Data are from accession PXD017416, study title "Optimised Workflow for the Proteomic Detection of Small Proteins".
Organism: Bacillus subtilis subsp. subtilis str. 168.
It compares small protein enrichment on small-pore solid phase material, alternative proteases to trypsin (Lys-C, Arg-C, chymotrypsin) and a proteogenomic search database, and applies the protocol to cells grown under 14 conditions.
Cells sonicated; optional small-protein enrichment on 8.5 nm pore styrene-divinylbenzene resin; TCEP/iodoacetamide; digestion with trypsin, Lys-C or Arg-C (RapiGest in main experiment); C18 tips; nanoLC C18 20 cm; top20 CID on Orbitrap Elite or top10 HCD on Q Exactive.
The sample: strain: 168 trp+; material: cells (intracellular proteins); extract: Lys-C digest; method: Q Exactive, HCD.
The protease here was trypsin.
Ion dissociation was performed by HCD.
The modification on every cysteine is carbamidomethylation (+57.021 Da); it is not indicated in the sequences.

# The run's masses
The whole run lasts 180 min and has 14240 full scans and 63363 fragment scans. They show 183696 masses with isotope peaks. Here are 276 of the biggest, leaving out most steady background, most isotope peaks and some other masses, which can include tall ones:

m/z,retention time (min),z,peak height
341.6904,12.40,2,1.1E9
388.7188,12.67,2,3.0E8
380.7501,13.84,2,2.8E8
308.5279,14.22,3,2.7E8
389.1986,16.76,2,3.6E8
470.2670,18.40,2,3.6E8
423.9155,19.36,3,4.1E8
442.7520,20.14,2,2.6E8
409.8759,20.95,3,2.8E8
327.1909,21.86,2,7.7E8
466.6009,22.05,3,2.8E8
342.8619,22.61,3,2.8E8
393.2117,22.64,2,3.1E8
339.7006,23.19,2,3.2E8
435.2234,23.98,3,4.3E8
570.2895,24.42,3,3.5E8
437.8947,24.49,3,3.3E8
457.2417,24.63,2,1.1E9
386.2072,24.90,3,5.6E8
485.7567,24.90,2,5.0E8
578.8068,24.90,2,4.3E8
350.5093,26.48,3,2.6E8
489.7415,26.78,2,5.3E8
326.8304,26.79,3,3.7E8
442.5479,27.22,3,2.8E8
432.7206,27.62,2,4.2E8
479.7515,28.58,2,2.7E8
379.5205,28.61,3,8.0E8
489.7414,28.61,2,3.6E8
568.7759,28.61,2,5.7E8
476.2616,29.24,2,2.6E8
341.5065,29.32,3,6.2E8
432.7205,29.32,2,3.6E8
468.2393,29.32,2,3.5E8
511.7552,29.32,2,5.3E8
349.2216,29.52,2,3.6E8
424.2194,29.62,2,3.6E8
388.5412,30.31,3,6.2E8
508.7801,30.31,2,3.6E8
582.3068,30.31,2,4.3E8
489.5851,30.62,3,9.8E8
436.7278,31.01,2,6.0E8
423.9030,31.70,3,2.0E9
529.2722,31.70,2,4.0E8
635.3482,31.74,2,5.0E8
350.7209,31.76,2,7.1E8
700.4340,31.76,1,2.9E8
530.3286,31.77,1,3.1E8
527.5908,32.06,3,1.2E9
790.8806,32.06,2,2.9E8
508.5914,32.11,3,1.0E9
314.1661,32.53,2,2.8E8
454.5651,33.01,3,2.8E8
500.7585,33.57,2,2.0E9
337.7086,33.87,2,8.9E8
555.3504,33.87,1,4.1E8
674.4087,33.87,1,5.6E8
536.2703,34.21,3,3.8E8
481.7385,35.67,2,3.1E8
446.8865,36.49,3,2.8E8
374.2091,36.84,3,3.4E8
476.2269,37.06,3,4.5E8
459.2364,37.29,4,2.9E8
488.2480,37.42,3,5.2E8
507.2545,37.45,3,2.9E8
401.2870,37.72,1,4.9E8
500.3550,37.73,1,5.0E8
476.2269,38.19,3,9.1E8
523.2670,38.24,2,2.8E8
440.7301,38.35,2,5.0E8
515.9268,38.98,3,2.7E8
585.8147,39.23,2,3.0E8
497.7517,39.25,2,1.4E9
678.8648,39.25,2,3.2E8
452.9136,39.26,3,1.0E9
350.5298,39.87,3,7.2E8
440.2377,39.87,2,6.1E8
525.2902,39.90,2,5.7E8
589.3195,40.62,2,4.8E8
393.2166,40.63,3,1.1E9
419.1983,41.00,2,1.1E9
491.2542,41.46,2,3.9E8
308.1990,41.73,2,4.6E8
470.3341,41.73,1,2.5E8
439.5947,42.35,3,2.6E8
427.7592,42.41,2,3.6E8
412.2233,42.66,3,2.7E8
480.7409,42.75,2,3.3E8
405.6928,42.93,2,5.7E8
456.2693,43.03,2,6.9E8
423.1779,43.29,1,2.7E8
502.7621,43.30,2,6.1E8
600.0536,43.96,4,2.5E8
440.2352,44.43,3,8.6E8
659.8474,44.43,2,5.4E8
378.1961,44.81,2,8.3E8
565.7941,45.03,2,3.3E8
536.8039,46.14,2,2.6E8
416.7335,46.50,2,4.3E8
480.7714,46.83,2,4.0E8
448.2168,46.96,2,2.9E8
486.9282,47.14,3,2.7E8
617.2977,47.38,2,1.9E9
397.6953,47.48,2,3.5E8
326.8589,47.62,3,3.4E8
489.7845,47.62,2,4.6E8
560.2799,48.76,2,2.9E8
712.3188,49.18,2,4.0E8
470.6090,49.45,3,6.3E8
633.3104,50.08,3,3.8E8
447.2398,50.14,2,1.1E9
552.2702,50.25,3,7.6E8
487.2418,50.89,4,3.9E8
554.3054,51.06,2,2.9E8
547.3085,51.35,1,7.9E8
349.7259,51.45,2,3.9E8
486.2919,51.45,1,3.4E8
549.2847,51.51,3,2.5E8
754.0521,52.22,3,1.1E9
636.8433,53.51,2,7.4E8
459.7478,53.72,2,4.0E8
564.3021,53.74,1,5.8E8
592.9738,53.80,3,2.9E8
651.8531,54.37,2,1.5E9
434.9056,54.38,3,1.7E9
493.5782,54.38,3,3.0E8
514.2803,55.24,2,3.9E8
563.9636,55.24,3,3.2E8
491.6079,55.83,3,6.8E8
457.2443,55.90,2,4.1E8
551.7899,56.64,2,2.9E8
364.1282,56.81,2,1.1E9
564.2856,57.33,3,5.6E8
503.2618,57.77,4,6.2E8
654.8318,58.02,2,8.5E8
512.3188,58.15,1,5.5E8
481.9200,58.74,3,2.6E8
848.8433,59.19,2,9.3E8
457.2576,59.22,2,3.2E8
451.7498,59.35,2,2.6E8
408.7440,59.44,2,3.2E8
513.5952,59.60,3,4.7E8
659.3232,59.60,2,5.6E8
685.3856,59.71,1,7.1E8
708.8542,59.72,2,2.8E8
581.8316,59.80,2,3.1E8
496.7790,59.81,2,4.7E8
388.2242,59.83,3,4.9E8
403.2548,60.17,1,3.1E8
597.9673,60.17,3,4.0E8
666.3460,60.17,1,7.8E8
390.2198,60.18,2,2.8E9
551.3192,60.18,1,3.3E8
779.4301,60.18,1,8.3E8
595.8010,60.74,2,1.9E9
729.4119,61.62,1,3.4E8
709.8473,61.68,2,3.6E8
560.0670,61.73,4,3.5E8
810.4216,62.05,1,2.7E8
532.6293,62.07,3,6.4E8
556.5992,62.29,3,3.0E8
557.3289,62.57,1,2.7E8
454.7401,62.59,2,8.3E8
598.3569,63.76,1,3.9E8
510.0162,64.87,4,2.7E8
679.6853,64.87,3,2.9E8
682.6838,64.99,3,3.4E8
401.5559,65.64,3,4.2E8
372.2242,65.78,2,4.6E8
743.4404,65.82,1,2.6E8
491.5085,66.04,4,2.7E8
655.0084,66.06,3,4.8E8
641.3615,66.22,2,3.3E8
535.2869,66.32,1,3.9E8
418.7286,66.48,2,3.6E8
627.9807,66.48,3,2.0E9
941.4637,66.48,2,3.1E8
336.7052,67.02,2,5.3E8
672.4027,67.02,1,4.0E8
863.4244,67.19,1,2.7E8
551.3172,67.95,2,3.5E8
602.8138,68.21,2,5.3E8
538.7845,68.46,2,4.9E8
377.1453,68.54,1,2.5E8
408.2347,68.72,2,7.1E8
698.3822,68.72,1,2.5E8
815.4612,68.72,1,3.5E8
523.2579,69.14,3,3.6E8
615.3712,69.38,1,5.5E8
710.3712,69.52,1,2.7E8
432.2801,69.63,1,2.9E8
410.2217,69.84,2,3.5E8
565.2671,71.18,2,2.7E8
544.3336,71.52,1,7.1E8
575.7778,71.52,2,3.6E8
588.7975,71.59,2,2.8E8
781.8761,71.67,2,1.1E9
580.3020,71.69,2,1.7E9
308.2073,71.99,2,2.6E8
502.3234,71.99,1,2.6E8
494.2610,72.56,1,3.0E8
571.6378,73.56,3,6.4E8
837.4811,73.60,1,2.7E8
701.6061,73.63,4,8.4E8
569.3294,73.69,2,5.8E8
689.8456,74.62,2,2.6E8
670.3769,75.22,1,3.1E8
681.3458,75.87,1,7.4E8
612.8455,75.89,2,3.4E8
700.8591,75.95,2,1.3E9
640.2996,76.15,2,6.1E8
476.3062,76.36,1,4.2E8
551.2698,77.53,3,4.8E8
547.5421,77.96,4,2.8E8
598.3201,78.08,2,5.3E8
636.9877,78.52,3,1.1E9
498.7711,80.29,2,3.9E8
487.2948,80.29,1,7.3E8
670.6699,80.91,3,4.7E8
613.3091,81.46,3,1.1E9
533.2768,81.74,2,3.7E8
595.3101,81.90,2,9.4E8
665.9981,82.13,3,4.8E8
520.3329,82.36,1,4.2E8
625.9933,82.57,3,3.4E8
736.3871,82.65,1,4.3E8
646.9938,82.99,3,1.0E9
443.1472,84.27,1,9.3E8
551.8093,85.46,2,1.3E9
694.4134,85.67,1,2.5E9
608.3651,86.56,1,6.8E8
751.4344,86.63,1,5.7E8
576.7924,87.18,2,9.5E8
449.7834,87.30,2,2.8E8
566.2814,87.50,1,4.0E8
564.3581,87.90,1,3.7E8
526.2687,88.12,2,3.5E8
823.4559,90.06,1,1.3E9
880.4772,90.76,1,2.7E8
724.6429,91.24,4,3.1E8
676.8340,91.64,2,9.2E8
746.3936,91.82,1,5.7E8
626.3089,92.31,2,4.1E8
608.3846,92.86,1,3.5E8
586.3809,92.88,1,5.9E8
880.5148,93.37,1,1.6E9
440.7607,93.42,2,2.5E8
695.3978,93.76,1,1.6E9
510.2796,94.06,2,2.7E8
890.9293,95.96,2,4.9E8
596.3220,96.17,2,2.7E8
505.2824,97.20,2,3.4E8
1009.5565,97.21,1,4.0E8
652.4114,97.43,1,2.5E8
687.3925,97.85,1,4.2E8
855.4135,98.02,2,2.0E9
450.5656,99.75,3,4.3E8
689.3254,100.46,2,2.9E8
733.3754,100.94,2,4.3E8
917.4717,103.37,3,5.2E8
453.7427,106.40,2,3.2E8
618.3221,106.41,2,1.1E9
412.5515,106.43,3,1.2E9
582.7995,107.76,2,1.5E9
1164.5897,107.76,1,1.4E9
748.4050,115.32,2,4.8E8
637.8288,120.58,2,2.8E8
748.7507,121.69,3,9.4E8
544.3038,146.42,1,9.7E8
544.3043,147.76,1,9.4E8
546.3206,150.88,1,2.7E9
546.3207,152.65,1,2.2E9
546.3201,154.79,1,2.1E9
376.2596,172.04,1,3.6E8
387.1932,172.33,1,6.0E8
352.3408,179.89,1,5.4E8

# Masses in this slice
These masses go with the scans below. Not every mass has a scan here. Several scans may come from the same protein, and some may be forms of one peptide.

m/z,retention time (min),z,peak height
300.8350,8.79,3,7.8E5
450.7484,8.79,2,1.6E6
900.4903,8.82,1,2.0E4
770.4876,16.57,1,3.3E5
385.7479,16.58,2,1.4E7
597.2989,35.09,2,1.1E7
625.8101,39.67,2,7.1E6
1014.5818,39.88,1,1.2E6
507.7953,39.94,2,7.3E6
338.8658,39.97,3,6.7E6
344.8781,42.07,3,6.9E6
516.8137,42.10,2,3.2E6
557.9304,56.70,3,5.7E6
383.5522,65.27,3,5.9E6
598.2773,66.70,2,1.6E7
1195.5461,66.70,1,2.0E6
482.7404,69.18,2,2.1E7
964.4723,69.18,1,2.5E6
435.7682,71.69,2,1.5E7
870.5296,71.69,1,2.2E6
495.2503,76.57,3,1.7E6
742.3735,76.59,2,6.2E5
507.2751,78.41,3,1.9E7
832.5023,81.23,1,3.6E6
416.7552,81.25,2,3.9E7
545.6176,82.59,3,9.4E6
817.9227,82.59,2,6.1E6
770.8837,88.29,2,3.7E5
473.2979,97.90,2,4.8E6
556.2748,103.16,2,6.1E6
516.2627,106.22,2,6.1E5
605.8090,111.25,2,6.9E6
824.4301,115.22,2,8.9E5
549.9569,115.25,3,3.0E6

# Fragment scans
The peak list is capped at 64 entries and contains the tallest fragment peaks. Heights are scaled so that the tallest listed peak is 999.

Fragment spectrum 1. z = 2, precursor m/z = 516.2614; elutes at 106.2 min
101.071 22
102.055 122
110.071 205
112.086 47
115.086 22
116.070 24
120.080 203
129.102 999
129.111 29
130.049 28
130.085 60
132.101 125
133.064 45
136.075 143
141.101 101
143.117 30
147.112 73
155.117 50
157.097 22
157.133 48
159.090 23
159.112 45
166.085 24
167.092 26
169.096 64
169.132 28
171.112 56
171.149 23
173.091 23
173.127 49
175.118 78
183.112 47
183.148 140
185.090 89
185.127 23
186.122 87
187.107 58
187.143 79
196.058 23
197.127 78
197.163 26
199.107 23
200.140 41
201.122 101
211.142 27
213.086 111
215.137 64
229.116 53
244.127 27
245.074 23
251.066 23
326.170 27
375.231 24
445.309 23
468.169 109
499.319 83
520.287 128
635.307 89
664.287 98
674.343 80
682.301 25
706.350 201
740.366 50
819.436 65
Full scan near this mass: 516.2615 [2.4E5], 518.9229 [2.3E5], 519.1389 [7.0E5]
Candidate: DPIADMLTR
Confidence in the match: 0.99
Could also be: none
From: Small ribosomal subunit protein uS8 (rpsH, P12879)
Annotation: R-NH3 immonium at 112.086; R immonium at 129.111; y1 at 175.118; a2 at 185.090; b2 at 213.086; b3 at 326.170; y4 at 520.287; y5 at 635.307; y6 at 706.350; y7 at 819.436

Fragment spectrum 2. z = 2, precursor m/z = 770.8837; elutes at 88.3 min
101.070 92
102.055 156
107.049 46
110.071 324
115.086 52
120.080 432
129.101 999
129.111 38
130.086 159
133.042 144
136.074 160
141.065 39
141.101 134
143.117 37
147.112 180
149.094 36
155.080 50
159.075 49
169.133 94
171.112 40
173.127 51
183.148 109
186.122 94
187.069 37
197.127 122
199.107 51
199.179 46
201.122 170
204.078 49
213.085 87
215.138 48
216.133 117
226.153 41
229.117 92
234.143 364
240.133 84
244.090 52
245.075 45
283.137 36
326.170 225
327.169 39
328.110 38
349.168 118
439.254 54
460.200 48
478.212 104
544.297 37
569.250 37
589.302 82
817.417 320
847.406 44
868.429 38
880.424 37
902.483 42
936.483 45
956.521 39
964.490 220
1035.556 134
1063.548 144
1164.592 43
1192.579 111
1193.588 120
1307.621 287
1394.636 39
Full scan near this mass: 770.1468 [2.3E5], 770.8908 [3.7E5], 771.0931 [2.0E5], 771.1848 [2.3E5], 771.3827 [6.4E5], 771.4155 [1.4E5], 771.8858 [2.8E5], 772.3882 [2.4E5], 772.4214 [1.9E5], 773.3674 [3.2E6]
Candidate: GFIRDVEFVEDSK
Confidence in the match: 0.99
Could also be: none
From: Small ribosomal subunit protein uS8 (rpsH, P12879)
Annotation: E immonium at 102.055; F immonium at 120.080; y1-H2O at 129.101; R immonium at 129.111; y1-NH3 at 130.086; y1 at 147.112; y2-H2O at 216.133; y2 at 234.143; y3 at 349.168; y4-H2O at 460.200; y4 at 478.212; b5 at 589.302; b7 at 817.417; a8 at 936.483; b8 at 964.490; a9 at 1035.556; b9 at 1063.548; a10 at 1164.592; b10 at 1192.579; b10 13C at 1193.588; b11 at 1307.621; b12 at 1394.636

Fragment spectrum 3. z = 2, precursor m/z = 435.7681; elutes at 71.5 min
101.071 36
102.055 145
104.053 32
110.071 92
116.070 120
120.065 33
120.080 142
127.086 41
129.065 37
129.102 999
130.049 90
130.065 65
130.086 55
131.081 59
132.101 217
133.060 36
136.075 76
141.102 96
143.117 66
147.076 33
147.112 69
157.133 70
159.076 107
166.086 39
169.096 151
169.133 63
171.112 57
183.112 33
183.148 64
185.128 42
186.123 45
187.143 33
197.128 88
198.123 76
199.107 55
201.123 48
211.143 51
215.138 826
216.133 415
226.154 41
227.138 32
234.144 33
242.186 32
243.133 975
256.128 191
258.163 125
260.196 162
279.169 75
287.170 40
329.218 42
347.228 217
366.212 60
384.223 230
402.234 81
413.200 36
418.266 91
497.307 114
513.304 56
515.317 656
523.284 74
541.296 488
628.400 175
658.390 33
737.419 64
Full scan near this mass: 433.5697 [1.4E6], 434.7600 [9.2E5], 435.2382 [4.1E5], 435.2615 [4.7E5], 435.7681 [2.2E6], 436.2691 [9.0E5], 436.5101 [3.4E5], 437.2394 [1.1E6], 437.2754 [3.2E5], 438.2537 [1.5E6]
Candidate: LEIPASKL
Confidence in the match: 0.99
Could also be: none
From: Small ribosomal subunit protein uS8 (rpsH, P12879)
Annotation: E immonium at 102.055; internal AS-CO at 131.081; y1 at 132.101; internal PA-CO at 141.102; internal AS at 159.076; internal PA at 169.096; internal IP-CO at 183.148; internal SK-H2O at 198.123; y4-NH3 2+ at 201.123; internal IP at 211.143; a2 at 215.138; internal SK at 216.133; y2-H2O at 242.186; b2 at 243.133; internal PAS at 256.128; y5 2+ at 258.163; y2 at 260.196; internal ASK at 287.170; y3-H2O at 329.218; y3 at 347.228; internal PASK at 384.223; y4 at 418.266; y5-H2O at 497.307; y5 at 515.317; y6 at 628.400

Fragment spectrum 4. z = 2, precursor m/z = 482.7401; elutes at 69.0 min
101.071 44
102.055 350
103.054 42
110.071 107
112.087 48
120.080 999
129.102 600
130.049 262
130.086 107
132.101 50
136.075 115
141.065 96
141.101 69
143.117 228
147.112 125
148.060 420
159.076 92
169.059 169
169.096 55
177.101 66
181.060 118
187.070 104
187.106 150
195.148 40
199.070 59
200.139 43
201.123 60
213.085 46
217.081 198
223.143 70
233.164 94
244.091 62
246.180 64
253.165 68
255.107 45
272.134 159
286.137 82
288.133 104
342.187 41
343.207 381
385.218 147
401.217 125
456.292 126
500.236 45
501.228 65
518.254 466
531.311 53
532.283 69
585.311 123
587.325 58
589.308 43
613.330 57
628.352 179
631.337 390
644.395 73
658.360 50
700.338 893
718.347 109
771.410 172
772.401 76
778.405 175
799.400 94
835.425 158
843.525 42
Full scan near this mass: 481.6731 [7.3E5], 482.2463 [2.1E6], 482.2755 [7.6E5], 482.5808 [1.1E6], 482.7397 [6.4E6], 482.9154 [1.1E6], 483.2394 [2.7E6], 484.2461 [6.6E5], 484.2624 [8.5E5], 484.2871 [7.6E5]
Candidate: EGFIRDVE
Confidence in the match: 0.99
Could also be: none
From: Small ribosomal subunit protein uS8 (rpsH, P12879)
Annotation: a1 at 102.055; R-NH3 immonium at 112.087; F immonium at 120.080; y1-H2O at 130.049; y1 at 148.060; a2 at 159.076; b2-H2O at 169.059; b2 at 187.070; internal RD at 272.134; internal IRD at 385.218; y4-NH3 at 501.228; y4 at 518.254; internal FIRD at 532.283; b5-H2O at 585.311; y5-H2O at 613.330; y5 at 631.337; b6-H2O at 700.338; b6 at 718.347; y6 at 778.405; b7-H2O at 799.400; y7 at 835.425

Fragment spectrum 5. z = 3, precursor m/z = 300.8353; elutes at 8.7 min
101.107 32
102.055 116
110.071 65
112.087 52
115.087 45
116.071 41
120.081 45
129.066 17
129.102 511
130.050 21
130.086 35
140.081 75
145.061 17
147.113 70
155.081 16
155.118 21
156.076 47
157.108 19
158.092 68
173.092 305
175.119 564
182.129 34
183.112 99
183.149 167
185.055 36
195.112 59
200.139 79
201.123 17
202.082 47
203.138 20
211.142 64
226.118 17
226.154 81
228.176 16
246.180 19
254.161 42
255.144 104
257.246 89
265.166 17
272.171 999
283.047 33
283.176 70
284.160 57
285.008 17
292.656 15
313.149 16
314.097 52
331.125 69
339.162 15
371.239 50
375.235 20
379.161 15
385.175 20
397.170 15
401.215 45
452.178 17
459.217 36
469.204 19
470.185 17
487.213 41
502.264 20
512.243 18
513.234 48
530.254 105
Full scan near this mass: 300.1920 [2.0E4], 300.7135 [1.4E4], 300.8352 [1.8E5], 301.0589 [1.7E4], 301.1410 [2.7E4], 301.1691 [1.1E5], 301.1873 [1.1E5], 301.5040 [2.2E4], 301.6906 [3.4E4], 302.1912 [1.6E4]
Candidate: AKSNEVPR
Confidence in the match: 0.95
Could also be: none
From: Small ribosomal subunit protein uS8 (rpsH, P12879)
Annotation: K immonium at 101.107; E immonium at 102.055; R-NH3 immonium at 112.087; y1-H2O at 157.108; y1-NH3 at 158.092; y1 at 175.119; b2-H2O at 182.129; b2-NH3 at 183.112; b2 at 200.139; internal SN at 202.082; y2-H2O at 254.161; y2-NH3 at 255.144; y2 at 272.171; internal SNE at 331.125; y3 at 371.239; b4 at 401.215; internal KSNE at 459.217; a5 at 502.264; b5-H2O at 512.243; b5-NH3 at 513.234; b5 at 530.254

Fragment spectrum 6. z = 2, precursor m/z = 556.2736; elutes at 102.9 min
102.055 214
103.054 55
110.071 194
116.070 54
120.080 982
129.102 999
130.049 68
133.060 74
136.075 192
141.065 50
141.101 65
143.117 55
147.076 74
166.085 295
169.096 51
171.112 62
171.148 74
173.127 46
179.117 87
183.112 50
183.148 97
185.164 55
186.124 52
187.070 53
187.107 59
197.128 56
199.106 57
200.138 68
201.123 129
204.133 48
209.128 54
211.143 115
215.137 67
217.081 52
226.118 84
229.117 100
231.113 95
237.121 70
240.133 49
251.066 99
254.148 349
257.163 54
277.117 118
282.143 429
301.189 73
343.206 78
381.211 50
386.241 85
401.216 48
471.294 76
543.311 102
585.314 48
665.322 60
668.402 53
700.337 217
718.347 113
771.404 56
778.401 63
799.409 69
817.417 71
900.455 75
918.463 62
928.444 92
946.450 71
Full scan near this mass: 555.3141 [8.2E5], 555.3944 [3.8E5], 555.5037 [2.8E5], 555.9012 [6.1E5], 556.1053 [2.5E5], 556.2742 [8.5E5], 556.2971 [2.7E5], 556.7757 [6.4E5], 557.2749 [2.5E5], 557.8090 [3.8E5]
Compared with scan 4, the neutral mass is about 147.07 Da heavier. Recurring here: that scan's b2 and b6. Shifted by that mass: that scan's y4 to 665.322 (y5 here), y5 to 778.401 (y6 here).
Candidate: EGFIRDVEF
Confidence in the match: 0.99
Could also be: none
From: Small ribosomal subunit protein uS8 (rpsH, P12879)
Annotation: a1 at 102.055; F immonium at 120.080; y1 at 166.085; b2 at 187.070; y2-H2O at 277.117; b5-H2O at 585.314; y5 at 665.322; b6-H2O at 700.337; b6 at 718.347; y6 at 778.401; b7-H2O at 799.409; b7 at 817.417; a8 at 918.463; b8-H2O at 928.444; b8 at 946.450

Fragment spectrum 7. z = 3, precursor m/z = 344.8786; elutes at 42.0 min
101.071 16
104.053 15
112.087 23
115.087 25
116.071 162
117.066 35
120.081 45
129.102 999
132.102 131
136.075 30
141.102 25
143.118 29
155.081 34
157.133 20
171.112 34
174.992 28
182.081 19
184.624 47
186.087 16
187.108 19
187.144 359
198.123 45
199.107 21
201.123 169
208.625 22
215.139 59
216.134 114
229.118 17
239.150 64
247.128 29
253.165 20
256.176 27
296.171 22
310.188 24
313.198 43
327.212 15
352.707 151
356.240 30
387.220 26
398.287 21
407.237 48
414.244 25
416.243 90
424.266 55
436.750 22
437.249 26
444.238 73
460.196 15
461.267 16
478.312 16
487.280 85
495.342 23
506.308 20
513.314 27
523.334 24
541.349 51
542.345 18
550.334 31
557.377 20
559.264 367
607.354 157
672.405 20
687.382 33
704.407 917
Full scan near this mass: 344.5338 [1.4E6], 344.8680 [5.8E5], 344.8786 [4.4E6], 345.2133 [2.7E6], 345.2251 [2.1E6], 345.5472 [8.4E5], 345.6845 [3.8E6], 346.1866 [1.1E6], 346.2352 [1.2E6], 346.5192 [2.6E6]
Candidate: ISKPGLRVY
Confidence in the match: 0.99
Could also be: none
From: Small ribosomal subunit protein uS8 (rpsH, P12879)
Annotation: R-NH3 immonium at 112.087; Y immonium at 136.075; y1 at 182.081; b2 at 201.123; internal GLR at 327.212; y6 2+ at 352.707; internal PGLR at 424.266; y3 at 437.249; internal PGLRV at 523.334; y4 at 550.334; y5 at 607.354; y6-NH3 at 687.382; y6 at 704.407

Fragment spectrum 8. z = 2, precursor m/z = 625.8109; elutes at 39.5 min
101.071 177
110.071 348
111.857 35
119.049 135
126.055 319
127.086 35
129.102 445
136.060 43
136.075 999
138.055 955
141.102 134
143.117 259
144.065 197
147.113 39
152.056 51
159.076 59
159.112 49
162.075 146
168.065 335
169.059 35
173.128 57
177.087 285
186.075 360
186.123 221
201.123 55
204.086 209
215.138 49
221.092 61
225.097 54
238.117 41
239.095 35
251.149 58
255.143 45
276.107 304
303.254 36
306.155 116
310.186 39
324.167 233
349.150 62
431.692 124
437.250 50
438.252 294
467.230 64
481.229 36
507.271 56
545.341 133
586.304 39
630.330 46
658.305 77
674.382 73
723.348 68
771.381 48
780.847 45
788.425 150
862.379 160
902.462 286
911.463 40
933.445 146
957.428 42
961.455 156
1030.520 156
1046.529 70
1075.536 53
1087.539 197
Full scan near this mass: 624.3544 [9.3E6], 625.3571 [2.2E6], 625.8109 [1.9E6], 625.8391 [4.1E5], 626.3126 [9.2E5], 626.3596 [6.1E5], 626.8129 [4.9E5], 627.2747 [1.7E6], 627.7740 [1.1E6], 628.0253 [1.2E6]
Candidate: YGQNNERVITG
Confidence in the match: 0.99
Could also be: none
From: Small ribosomal subunit protein uS8 (rpsH, P12879)
Annotation: Q immonium at 101.071; Y immonium at 136.075; y2-H2O at 159.076; y2 at 177.087; b2 at 221.092; b3 at 349.150; b7 2+ at 431.692; b8 2+ at 481.229; y5 at 545.341; y6 at 674.382; y7 at 788.425; b7 at 862.379; y8 at 902.462; b8 at 961.455; y9 at 1030.520; y10 at 1087.539

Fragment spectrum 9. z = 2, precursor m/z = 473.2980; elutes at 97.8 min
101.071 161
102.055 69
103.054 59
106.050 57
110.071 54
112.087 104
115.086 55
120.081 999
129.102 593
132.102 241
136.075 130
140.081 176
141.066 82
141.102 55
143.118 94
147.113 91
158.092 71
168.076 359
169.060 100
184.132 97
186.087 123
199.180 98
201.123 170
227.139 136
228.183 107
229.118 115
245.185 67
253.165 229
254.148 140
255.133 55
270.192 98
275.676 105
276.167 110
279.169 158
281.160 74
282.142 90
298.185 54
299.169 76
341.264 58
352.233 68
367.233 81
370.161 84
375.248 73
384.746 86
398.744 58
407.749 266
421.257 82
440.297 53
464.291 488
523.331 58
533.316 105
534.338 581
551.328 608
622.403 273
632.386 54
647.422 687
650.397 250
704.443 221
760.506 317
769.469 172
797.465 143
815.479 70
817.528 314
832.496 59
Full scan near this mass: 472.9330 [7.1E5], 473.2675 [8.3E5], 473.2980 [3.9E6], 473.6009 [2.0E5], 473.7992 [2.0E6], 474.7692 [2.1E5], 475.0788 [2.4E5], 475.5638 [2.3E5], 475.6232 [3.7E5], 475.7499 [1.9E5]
Candidate: QGIIRVFL
Confidence in the match: 0.99
Could also be: none
From: Small ribosomal subunit protein uS8 (rpsH, P12879)
Annotation: a1 at 101.071; R-NH3 immonium at 112.087; F immonium at 120.081; y1 at 132.102; a2 at 158.092; b2-H2O at 168.076; b2-NH3 at 169.060; b2 at 186.087; internal IR at 270.192; b5-H2O 2+ at 275.676; b5-NH3 2+ at 276.167; y2 at 279.169; b3-H2O at 281.160; b3-NH3 at 282.142; b3 at 299.169; b7-H2O 2+ at 398.744; b7 2+ at 407.749; internal GIIR at 440.297; precursor-H2O 2+ at 464.291; y4 at 534.338; b5-NH3 at 551.328; y5 at 647.422; b6-NH3 at 650.397; y6 at 760.506; b7-NH3 at 797.465; y7 at 817.528

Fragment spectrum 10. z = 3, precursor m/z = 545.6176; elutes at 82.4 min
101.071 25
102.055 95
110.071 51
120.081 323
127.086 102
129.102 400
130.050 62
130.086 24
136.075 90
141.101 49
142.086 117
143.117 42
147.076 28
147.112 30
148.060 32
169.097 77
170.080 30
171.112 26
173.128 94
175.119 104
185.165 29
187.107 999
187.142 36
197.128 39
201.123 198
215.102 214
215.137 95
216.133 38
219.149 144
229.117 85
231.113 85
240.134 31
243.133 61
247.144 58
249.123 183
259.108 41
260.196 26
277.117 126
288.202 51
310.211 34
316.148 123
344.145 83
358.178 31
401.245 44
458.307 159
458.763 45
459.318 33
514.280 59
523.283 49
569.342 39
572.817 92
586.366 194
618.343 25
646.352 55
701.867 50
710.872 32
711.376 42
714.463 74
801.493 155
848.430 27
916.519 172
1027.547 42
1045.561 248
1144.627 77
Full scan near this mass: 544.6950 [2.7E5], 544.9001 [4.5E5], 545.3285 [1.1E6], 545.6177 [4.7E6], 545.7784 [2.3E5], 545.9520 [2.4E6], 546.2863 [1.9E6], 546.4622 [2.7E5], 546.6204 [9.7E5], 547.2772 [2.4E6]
Candidate: DVEFVEDSKQGIIR
Confidence in the match: 0.99
Could also be: none
From: Small ribosomal subunit protein uS8 (rpsH, P12879)
Annotation: Q immonium at 101.071; E immonium at 102.055; F immonium at 120.081; internal GI-CO at 143.117; internal GI at 171.112; y1 at 175.119; a2 at 187.107; internal VE-CO at 201.123; b2 at 215.102; internal SK at 216.133; internal FV-CO at 219.149; internal VE at 229.117; internal FV at 247.144; internal EF-CO at 249.123; internal EF-H2O at 259.108; internal EF at 277.117; y2 at 288.202; a3 at 316.148; b3 at 344.145; y7 2+ at 401.245; y4 at 458.307; y8 2+ at 458.763; y9-H2O 2+ at 514.280; y9 2+ at 523.283; y5-NH3 at 569.342; y10 2+ at 572.817; y5 at 586.366; y11 2+ at 646.352; y12-H2O 2+ at 701.867; y12 2+ at 710.872; y12 2+ 13C at 711.376; y6 at 714.463; y7 at 801.493; y8 at 916.519; y9-H2O at 1027.547; y9 at 1045.561; y10 at 1144.627

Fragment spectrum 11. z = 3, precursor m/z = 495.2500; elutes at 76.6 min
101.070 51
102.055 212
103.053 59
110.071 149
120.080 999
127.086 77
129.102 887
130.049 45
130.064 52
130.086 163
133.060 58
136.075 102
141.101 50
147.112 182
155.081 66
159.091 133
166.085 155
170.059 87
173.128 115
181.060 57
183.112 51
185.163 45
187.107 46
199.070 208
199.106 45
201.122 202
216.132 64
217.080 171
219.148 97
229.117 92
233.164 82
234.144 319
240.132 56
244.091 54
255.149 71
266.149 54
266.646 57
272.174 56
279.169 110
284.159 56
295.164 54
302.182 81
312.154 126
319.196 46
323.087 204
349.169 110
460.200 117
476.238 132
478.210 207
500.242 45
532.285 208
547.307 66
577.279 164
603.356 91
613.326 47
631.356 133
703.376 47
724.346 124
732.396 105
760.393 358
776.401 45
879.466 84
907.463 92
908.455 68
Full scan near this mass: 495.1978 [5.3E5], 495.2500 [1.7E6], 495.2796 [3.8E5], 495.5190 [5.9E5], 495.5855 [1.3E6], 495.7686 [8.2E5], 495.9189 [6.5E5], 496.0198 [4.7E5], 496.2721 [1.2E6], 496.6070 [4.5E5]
Against scan 2, this peptide measures about 57.02 Da lighter. Recurring here: that scan's y1, y2, y3 and y4. Shifted by that mass: scan 2's b5 to 532.285 (b4 here), b7 to 760.393 (b6 here), b8 to 907.463 (b7 here).
Candidate: FIRDVEFVEDSK
Confidence in the match: 0.99
Could also be: none
From: Small ribosomal subunit protein uS8 (rpsH, P12879)
Annotation: E immonium at 102.055; F immonium at 120.080; y1-H2O at 129.102; y1-NH3 at 130.086; y1 at 147.112; y3-H2O 2+ at 166.085; internal VE-CO at 201.122; y2-H2O at 216.132; internal VE at 229.117; a2 at 233.164; y2 at 234.144; b4 2+ at 266.646; y3 at 349.169; y4-H2O at 460.200; y4 at 478.210; internal RDVE at 500.242; b4 at 532.285; y5 at 577.279; a5 at 603.356; b5 at 631.356; y6 at 724.346; a6 at 732.396; b6 at 760.393; a7 at 879.466; b7 at 907.463

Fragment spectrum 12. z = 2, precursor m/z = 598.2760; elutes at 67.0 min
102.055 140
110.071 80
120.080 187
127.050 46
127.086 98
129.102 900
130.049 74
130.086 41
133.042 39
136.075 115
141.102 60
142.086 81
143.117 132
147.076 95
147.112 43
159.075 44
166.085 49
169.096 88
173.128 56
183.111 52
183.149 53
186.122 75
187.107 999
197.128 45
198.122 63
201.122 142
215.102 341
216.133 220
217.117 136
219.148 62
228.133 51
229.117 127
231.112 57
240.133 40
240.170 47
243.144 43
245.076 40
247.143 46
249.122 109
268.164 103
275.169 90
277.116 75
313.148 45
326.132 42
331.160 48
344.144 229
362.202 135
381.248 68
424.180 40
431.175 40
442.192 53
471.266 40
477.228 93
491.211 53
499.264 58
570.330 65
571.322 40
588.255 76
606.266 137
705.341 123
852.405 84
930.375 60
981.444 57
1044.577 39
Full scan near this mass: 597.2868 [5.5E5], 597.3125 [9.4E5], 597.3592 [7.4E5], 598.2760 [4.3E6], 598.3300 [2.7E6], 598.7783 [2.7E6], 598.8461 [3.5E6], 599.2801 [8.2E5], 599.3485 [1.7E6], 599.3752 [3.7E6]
Compared with scan 10, this peptide measures about 439.29 Da lighter. The peaks in common include scan 10's b2 and b3. Shifted by that mass: that scan's y5 to 147.076 (y1 here), y6 to 275.169 (y2 here), y7 to 362.202 (y3 here), y8 to 477.228 (y4 here), y9 to 606.266 (y5 here).
Candidate: DVEFVEDSKQ
Confidence in the match: 0.99
Could also be: none
From: Small ribosomal subunit protein uS8 (rpsH, P12879)
Annotation: E immonium at 102.055; F immonium at 120.080; y1-NH3 at 130.049; y1 at 147.076; a2 at 187.107; internal SK-H2O at 198.122; internal VE-CO at 201.122; b2 at 215.102; internal SK at 216.133; internal FV-CO at 219.148; internal VE at 229.117; internal ED at 245.076; internal FV at 247.143; internal EF-CO at 249.122; y2 at 275.169; internal EF at 277.116; internal DSK-H2O at 313.148; b3-H2O at 326.132; internal DSK at 331.160; b3 at 344.144; y3 at 362.202; internal VEDS at 431.175; y4 at 477.228; b4 at 491.211; y5-H2O at 588.255; y5 at 606.266; y6 at 705.341; y7 at 852.405; y8 at 981.444

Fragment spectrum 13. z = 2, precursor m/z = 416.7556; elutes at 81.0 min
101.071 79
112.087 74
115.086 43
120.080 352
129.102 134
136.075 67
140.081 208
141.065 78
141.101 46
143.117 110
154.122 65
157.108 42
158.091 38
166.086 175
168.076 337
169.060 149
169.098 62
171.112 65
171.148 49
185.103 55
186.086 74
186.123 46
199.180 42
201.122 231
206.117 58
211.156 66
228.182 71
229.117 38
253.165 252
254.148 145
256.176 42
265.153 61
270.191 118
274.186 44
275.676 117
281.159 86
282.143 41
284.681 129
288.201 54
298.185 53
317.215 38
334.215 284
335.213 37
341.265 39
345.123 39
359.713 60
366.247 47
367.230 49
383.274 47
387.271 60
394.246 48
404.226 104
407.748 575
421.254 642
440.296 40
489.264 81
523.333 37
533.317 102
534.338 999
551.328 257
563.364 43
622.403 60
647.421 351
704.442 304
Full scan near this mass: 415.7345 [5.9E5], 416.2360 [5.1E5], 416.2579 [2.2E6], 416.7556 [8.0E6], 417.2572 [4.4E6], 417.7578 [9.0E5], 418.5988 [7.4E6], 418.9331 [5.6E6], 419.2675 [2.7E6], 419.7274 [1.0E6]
Compared with scan 9, the neutral mass is about 113.08 Da lighter. Recurring here: that scan's b2. Moved by the same mass: scan 9's y2 to 166.086 (y1 here), y4 to 421.254 (y3 here), y5 to 534.338 (y4 here), y6 to 647.421 (y5 here), y7 to 704.442 (y6 here).
Candidate: QGIIRVF
Confidence in the match: 0.99
Could also be: none
From: Small ribosomal subunit protein uS8 (rpsH, P12879)
Annotation: a1 at 101.071; R-NH3 immonium at 112.087; F immonium at 120.080; internal GI-CO at 143.117; a2 at 158.091; y1 at 166.086; b2-H2O at 168.076; b2-NH3 at 169.060; internal GI at 171.112; b2 at 186.086; internal RV-CO at 228.182; internal RV at 256.176; y2 at 265.153; internal IR at 270.191; b5-H2O 2+ at 275.676; b3-H2O at 281.159; b3-NH3 at 282.143; b5 2+ at 284.681; b6 2+ at 334.215; internal IIR at 383.274; b4-H2O at 394.246; y3-NH3 at 404.226; precursor-H2O 2+ at 407.748; y3 at 421.254; internal GIIR at 440.296; y4 at 534.338; b5-NH3 at 551.328; y5 at 647.421; y6 at 704.442

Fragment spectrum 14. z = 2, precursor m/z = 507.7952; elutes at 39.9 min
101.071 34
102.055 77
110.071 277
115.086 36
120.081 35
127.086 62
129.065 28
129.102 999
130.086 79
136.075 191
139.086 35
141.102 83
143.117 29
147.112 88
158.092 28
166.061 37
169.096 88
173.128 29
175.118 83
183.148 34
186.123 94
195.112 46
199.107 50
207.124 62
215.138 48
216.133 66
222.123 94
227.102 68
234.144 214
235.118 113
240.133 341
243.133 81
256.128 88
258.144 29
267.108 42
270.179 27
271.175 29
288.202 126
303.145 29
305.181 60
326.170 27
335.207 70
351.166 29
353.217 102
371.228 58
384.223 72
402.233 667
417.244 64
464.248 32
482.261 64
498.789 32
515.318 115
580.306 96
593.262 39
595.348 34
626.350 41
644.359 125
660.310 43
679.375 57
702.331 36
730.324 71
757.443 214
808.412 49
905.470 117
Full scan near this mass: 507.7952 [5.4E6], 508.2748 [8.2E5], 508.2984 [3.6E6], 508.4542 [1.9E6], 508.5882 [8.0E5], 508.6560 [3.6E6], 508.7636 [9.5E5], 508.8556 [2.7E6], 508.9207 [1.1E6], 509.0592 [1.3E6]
Candidate: EKLEIPASK
Confidence in the match: 0.99
Could also be: none
From: Small ribosomal subunit protein uS8 (rpsH, P12879)
Annotation: a1 at 102.055; y1-H2O at 129.102; y1-NH3 at 130.086; y1 at 147.112; y2-H2O at 216.133; y2 at 234.144; b2-H2O at 240.133; internal PAS at 256.128; b2 at 258.144; y3 at 305.181; b3-H2O at 353.217; b3 at 371.228; y4-H2O at 384.223; y4 at 402.233; b4-H2O at 482.261; precursor-H2O 2+ at 498.789; y5 at 515.318; b5-H2O at 595.348; y6-H2O at 626.350; y6 at 644.359; y7 at 757.443

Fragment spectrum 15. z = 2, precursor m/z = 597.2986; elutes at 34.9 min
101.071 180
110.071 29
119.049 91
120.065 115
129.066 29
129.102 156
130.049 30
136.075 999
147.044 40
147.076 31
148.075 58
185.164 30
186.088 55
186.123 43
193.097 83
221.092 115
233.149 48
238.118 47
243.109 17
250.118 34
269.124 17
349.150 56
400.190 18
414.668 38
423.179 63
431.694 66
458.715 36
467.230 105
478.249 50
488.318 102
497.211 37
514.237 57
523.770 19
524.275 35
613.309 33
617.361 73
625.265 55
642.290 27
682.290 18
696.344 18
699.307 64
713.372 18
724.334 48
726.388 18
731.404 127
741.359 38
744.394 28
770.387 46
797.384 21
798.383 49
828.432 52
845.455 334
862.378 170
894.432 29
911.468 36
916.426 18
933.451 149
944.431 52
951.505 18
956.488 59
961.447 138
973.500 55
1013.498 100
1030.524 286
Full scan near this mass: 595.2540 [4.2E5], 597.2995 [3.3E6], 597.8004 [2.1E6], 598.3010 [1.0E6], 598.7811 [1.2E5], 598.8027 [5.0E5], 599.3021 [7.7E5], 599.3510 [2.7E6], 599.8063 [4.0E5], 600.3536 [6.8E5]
Against scan 8, this peptide measures about 57.02 Da lighter. Recurring here: that scan's b2, b3, b7, b7 2+ and b8. Shifted by that mass: scan 8's y2 to 120.065 (y1 here), y5 to 488.318 (y4 here), y6 to 617.361 (y5 here), y7 to 731.404 (y6 here), y9 to 973.500 (y8 here).
Candidate: YGQNNERVIT
Confidence in the match: 0.99
Could also be: none
From: Small ribosomal subunit protein uS8 (rpsH, P12879)
Annotation: Q immonium at 101.071; y1 at 120.065; Y immonium at 136.075; internal GQ at 186.088; a2 at 193.097; b2 at 221.092; y2 at 233.149; internal QN at 243.109; b3 at 349.150; internal NER at 400.190; b7-NH3 2+ at 423.179; b7 2+ at 431.694; y8-H2O 2+ at 478.249; y4 at 488.318; internal NNER at 514.237; y5 at 617.361; y6 at 731.404; b7 at 862.378; a8 at 933.451; b8 at 961.447; y8 at 973.500; y9-NH3 at 1013.498; y9 at 1030.524

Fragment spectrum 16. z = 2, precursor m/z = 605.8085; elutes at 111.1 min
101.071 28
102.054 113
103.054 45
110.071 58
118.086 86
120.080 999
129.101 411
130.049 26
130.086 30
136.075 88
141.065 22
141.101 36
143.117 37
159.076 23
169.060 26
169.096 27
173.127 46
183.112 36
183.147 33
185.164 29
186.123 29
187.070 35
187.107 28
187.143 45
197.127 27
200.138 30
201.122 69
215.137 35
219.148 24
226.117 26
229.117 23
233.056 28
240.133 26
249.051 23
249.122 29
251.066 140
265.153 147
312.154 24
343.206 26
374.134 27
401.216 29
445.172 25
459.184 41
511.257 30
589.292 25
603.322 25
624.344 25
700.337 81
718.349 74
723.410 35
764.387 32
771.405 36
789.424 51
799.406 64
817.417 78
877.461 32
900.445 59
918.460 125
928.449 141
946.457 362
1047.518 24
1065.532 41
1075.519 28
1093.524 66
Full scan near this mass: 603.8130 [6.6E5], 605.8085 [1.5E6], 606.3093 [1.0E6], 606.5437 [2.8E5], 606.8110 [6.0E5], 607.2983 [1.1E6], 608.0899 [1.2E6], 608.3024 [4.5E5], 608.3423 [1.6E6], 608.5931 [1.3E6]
Relative to scan 6, this peptide measures about 99.07 Da heavier. Recurring here: scan 6's b2, b6, b7 and b8. Shifted by that mass: scan 6's y1 to 265.153 (y2 here), y5 to 764.387 (y6 here).
Candidate: EGFIRDVEFV
Confidence in the match: 0.99
Could also be: none
From: Small ribosomal subunit protein uS8 (rpsH, P12879)
Annotation: a1 at 102.054; y1 at 118.086; F immonium at 120.080; a2 at 159.076; b2-H2O at 169.060; b2 at 187.070; internal VE-CO at 201.122; internal VE at 229.117; y2 at 265.153; b5 at 603.322; b6-H2O at 700.337; b6 at 718.349; y6 at 764.387; a7 at 789.424; b7-H2O at 799.406; b7 at 817.417; a8 at 918.460; b8-H2O at 928.449; b8 at 946.457; a9 at 1065.532; b9-H2O at 1075.519; b9 at 1093.524

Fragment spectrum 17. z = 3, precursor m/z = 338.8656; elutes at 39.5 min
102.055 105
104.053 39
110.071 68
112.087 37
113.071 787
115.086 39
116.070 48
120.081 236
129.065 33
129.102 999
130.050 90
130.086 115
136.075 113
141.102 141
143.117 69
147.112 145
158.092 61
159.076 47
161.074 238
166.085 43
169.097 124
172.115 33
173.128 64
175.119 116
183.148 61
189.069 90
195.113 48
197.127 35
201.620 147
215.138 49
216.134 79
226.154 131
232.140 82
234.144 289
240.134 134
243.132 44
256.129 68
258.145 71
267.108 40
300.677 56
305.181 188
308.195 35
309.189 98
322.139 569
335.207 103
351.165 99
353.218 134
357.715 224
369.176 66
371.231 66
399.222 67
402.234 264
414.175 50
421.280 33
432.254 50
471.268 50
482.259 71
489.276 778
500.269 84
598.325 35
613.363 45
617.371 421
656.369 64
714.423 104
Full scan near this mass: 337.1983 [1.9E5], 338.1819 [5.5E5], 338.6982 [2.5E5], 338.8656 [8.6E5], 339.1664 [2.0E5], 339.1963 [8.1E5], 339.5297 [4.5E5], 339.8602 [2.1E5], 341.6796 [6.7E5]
Same neutral mass as scan 14, at another charge and at about the same time. The peaks in common include that scan's b2, b3, y1, y2, y3 and y4.
Candidate: EKLEIPASK
Confidence in the match: 0.99
Could also be: none
From: Small ribosomal subunit protein uS8 (rpsH, P12879)
Annotation: a1 at 102.055; y1-H2O at 129.102; y1-NH3 at 130.086; y1 at 147.112; y4 2+ at 201.620; y2-H2O at 216.134; y2 at 234.144; b2-H2O at 240.134; internal PAS at 256.129; b2 at 258.145; y3 at 305.181; b3-H2O at 353.218; b3 at 371.231; y4 at 402.234; b4-H2O at 482.259; b4 at 500.269

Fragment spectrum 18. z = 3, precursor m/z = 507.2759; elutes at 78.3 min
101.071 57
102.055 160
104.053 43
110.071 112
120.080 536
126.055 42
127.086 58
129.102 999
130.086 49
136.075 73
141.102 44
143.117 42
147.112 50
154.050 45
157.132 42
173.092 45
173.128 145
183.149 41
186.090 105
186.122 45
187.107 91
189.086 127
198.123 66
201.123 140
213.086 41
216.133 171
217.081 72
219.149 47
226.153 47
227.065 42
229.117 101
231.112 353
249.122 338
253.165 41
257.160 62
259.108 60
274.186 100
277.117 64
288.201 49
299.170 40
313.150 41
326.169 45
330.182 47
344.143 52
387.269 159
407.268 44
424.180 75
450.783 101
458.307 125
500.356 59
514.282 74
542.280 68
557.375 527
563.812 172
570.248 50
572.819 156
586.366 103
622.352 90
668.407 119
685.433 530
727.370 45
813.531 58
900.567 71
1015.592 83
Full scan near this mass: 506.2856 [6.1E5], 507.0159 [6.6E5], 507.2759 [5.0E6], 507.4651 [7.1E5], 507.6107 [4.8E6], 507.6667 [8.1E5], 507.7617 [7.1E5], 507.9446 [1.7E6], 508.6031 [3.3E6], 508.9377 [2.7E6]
Compared with scan 10, this peptide measures about 115.03 Da lighter. The peaks in common include scan 10's y2, y4, y5 and y10 2+. Shifted by that mass: that scan's b3 to 229.117 (b2 here).
Candidate: VEFVEDSKQGIIR
Confidence in the match: 0.65
Could also be: another sequence or form, probability 0.35
From: Small ribosomal subunit protein uS8 (rpsH, P12879), if the peptide is right
Annotation: Q immonium at 101.071; E immonium at 102.055; F immonium at 120.080; a2 at 201.123; b2 at 229.117; y2 at 288.201; y4 at 458.307; y9-H2O 2+ at 514.282; y10-H2O 2+ at 563.812; y10 2+ at 572.819; y5 at 586.366

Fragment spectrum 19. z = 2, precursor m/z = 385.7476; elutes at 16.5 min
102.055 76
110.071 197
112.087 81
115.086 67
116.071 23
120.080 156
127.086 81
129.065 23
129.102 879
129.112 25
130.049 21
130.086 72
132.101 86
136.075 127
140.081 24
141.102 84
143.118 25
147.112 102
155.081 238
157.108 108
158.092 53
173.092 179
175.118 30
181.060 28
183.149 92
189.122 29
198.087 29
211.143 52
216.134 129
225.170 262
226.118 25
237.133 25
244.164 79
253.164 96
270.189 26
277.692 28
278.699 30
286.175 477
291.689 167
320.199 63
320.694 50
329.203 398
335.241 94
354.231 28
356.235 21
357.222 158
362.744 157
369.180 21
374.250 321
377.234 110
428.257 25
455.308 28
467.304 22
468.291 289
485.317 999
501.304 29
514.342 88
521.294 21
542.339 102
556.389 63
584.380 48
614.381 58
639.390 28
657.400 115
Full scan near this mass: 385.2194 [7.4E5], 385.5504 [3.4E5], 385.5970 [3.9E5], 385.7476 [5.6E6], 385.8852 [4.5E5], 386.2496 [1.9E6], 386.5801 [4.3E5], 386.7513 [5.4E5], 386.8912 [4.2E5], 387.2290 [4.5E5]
Candidate: RISKPGL
Confidence in the match: 0.98
Could also be: none
From: Small ribosomal subunit protein uS8 (rpsH, P12879)
Annotation: R-NH3 immonium at 112.087; a1 at 129.112; y1 at 132.101; y2 at 189.122; b2-NH3 at 253.164; b2 at 270.189; y3 at 286.175; b5 2+ at 291.689; b6 2+ at 320.199; b3 at 357.222; precursor-NH3 2+ at 377.234; b4-H2O at 467.304; b4-NH3 at 468.291; b4 at 485.317; y5 at 501.304; y6 at 614.381; b6 at 639.390

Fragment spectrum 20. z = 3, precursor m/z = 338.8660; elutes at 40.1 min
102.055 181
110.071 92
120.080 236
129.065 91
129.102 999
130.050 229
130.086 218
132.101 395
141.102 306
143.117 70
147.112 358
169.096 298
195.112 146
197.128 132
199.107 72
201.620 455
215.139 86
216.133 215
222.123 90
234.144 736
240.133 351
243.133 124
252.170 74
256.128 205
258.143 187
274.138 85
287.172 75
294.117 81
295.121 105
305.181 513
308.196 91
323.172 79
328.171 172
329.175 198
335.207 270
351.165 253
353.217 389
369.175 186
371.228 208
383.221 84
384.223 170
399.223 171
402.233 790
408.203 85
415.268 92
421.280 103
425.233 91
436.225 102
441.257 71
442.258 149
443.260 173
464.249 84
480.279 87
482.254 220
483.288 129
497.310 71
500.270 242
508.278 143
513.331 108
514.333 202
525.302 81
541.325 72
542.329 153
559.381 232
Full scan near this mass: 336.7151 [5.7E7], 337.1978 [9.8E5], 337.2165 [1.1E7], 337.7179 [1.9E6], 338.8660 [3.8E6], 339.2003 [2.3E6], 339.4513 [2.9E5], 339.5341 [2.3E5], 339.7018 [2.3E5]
Same neutral mass as scan 14, at another charge and at about the same time. The peaks in common include scan 14's b2, b3, y1, y2, y3 and y4.
Candidate: EKLEIPASK
Confidence in the match: 0.99
Could also be: none
From: Small ribosomal subunit protein uS8 (rpsH, P12879)
Annotation: a1 at 102.055; y1-H2O at 129.102; y1-NH3 at 130.086; internal PA-CO at 141.102; y1 at 147.112; internal PA at 169.096; y4 2+ at 201.620; internal LE-CO at 215.139; y2-H2O at 216.133; y2 at 234.144; b2-H2O at 240.133; internal LE at 243.133; internal PAS at 256.128; b2 at 258.143; y3-H2O at 287.172; y3 at 305.181; b3-H2O at 353.217; b3 at 371.228; y4-H2O at 384.223; y4 at 402.233; b4-H2O at 482.254; y5-H2O at 497.310; b4 at 500.270

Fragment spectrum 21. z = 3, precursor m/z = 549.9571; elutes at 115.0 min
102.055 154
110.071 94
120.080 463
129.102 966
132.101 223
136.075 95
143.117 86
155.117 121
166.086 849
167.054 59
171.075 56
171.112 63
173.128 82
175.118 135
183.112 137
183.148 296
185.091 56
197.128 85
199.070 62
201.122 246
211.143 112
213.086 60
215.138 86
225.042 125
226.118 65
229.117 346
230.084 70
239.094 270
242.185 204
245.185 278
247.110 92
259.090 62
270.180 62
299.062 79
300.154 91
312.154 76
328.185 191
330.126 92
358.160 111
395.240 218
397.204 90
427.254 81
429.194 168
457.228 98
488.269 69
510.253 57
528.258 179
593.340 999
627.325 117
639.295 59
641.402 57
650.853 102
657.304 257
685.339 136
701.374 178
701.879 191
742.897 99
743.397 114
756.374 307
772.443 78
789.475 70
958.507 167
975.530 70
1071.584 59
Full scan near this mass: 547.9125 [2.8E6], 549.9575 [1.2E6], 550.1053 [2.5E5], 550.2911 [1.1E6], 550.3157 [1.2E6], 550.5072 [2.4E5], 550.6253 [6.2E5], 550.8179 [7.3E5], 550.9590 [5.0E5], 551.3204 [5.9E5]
Candidate: VM[Oxidation]TDPIADMLTRIR
Confidence in the match: 0.90
Could also be: none
From: Small ribosomal subunit protein uS8 (rpsH, P12879)
Annotation: y1 at 175.118; b2-CH4SO at 183.112; b2 at 247.110; internal IAD at 300.154; y6 2+ at 395.240; internal DPIA at 397.204; y8 2+ at 488.269; y10 2+ at 593.340; y5-NH3 at 641.402; y11 2+ at 650.853; y12 2+ at 701.374; y12 2+ 13C at 701.879; y6-NH3 at 772.443; y6 at 789.475; y8-NH3 at 958.507; y8 at 975.530; y9-NH3 at 1071.584

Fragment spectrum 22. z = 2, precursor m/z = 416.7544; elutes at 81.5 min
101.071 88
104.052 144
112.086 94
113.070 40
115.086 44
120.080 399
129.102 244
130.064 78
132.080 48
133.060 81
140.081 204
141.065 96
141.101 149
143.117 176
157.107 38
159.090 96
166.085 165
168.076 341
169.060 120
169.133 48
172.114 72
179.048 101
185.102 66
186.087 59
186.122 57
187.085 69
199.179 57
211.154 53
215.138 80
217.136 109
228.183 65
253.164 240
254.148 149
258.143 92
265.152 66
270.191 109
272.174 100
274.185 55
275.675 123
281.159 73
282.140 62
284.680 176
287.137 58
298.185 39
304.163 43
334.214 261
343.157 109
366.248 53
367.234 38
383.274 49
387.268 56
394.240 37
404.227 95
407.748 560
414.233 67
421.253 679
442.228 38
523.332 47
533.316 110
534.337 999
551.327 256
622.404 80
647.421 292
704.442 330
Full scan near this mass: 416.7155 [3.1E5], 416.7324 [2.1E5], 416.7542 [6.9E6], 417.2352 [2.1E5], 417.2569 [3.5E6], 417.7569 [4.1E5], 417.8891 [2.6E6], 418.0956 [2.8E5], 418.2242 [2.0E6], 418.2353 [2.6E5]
Same precursor as scan 13. Shared peaks include scan 13's b5 2+, b6 2+, y1, y2, y3, y4, y5 and y6.
Candidate: QGIIRVF
Confidence in the match: 0.99
Could also be: none
From: Small ribosomal subunit protein uS8 (rpsH, P12879)
Annotation: a1 at 101.071; R-NH3 immonium at 112.086; F immonium at 120.080; y1 at 166.085; b2-H2O at 168.076; b2-NH3 at 169.060; b2 at 186.087; y2 at 265.152; internal IR at 270.191; b5-H2O 2+ at 275.675; b3-H2O at 281.159; b3-NH3 at 282.140; b5 2+ at 284.680; b6 2+ at 334.214; internal IIR at 383.274; b4-H2O at 394.240; y3-NH3 at 404.227; precursor-H2O 2+ at 407.748; y3 at 421.253; y4 at 534.337; b5-NH3 at 551.327; y5 at 647.421; y6 at 704.442

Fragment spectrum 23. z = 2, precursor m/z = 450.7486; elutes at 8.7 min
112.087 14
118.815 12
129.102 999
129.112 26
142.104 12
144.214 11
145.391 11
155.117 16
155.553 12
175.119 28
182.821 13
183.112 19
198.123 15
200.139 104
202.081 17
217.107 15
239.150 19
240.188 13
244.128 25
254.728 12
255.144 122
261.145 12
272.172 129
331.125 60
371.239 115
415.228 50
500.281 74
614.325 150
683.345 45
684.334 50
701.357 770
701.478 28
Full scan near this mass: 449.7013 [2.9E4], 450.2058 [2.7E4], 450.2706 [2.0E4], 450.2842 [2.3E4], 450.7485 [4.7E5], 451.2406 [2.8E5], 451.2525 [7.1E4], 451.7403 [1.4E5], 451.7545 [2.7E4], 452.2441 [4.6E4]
Same neutral mass as scan 5, at another charge and at about the same time. The peaks in common include scan 5's b2, y1, y2 and y3.
Candidate: AKSNEVPR
Confidence in the match: 0.99
Could also be: none
From: Small ribosomal subunit protein uS8 (rpsH, P12879)
Annotation: R-NH3 immonium at 112.087; R immonium at 129.112; y1 at 175.119; b2-NH3 at 183.112; b2 at 200.139; internal SN at 202.081; y2-NH3 at 255.144; y2 at 272.172; internal SNE at 331.125; y3 at 371.239; y7 2+ at 415.228; y4 at 500.281; y5 at 614.325; y6-H2O at 683.345; y6-NH3 at 684.334; y6 at 701.357

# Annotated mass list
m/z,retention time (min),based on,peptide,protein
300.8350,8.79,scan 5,AKSNEVPR,rpsH
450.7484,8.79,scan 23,AKSNEVPR,rpsH
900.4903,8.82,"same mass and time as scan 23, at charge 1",AKSNEVPR,rpsH
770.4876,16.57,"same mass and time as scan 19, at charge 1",RISKPGL,rpsH
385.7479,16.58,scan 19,RISKPGL,rpsH
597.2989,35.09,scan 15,YGQNNERVIT,rpsH
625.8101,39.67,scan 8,YGQNNERVITG,rpsH
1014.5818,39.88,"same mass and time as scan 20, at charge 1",EKLEIPASK,rpsH
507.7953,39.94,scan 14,EKLEIPASK,rpsH
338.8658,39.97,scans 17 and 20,EKLEIPASK,rpsH
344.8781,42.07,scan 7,ISKPGLRVY,rpsH
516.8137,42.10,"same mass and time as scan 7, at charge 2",ISKPGLRVY,rpsH
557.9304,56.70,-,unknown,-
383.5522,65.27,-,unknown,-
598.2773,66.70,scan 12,DVEFVEDSKQ,rpsH
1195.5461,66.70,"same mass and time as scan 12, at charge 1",DVEFVEDSKQ,rpsH
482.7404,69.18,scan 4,EGFIRDVE,rpsH
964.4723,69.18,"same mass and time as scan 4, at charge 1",EGFIRDVE,rpsH
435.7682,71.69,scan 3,LEIPASKL,rpsH
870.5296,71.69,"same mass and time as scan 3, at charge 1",LEIPASKL,rpsH
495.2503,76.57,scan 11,FIRDVEFVEDSK,rpsH
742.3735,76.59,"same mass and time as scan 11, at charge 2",FIRDVEFVEDSK,rpsH
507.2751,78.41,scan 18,VEFVEDSKQGIIR (uncertain),"rpsH, if the peptide is right"
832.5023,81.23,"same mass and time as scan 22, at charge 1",QGIIRVF,rpsH
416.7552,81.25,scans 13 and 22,QGIIRVF,rpsH
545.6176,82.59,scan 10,DVEFVEDSKQGIIR,rpsH
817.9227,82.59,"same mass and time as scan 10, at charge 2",DVEFVEDSKQGIIR,rpsH
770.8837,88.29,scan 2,GFIRDVEFVEDSK,rpsH
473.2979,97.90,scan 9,QGIIRVFL,rpsH
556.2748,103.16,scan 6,EGFIRDVEF,rpsH
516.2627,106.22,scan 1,DPIADMLTR,rpsH
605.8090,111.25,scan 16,EGFIRDVEFV,rpsH
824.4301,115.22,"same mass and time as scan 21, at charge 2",VM[Oxidation]TDPIADMLTRIR,rpsH
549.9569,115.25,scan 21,VM[Oxidation]TDPIADMLTRIR,rpsH

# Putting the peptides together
- Scans 1, 2, 3, 4, 5, 6, 7, 8, 9, 10, 11, 12, 13, 14, 15, 16, 17, 19, 20, 21, 22 and 23: 18 peptides of Small ribosomal subunit protein uS8 (rpsH, P12879). These scans cover residues 2-15, 23-32, 43-64, 66-76 and 79-96 of its 132 residues. Scan 18 may belong here too.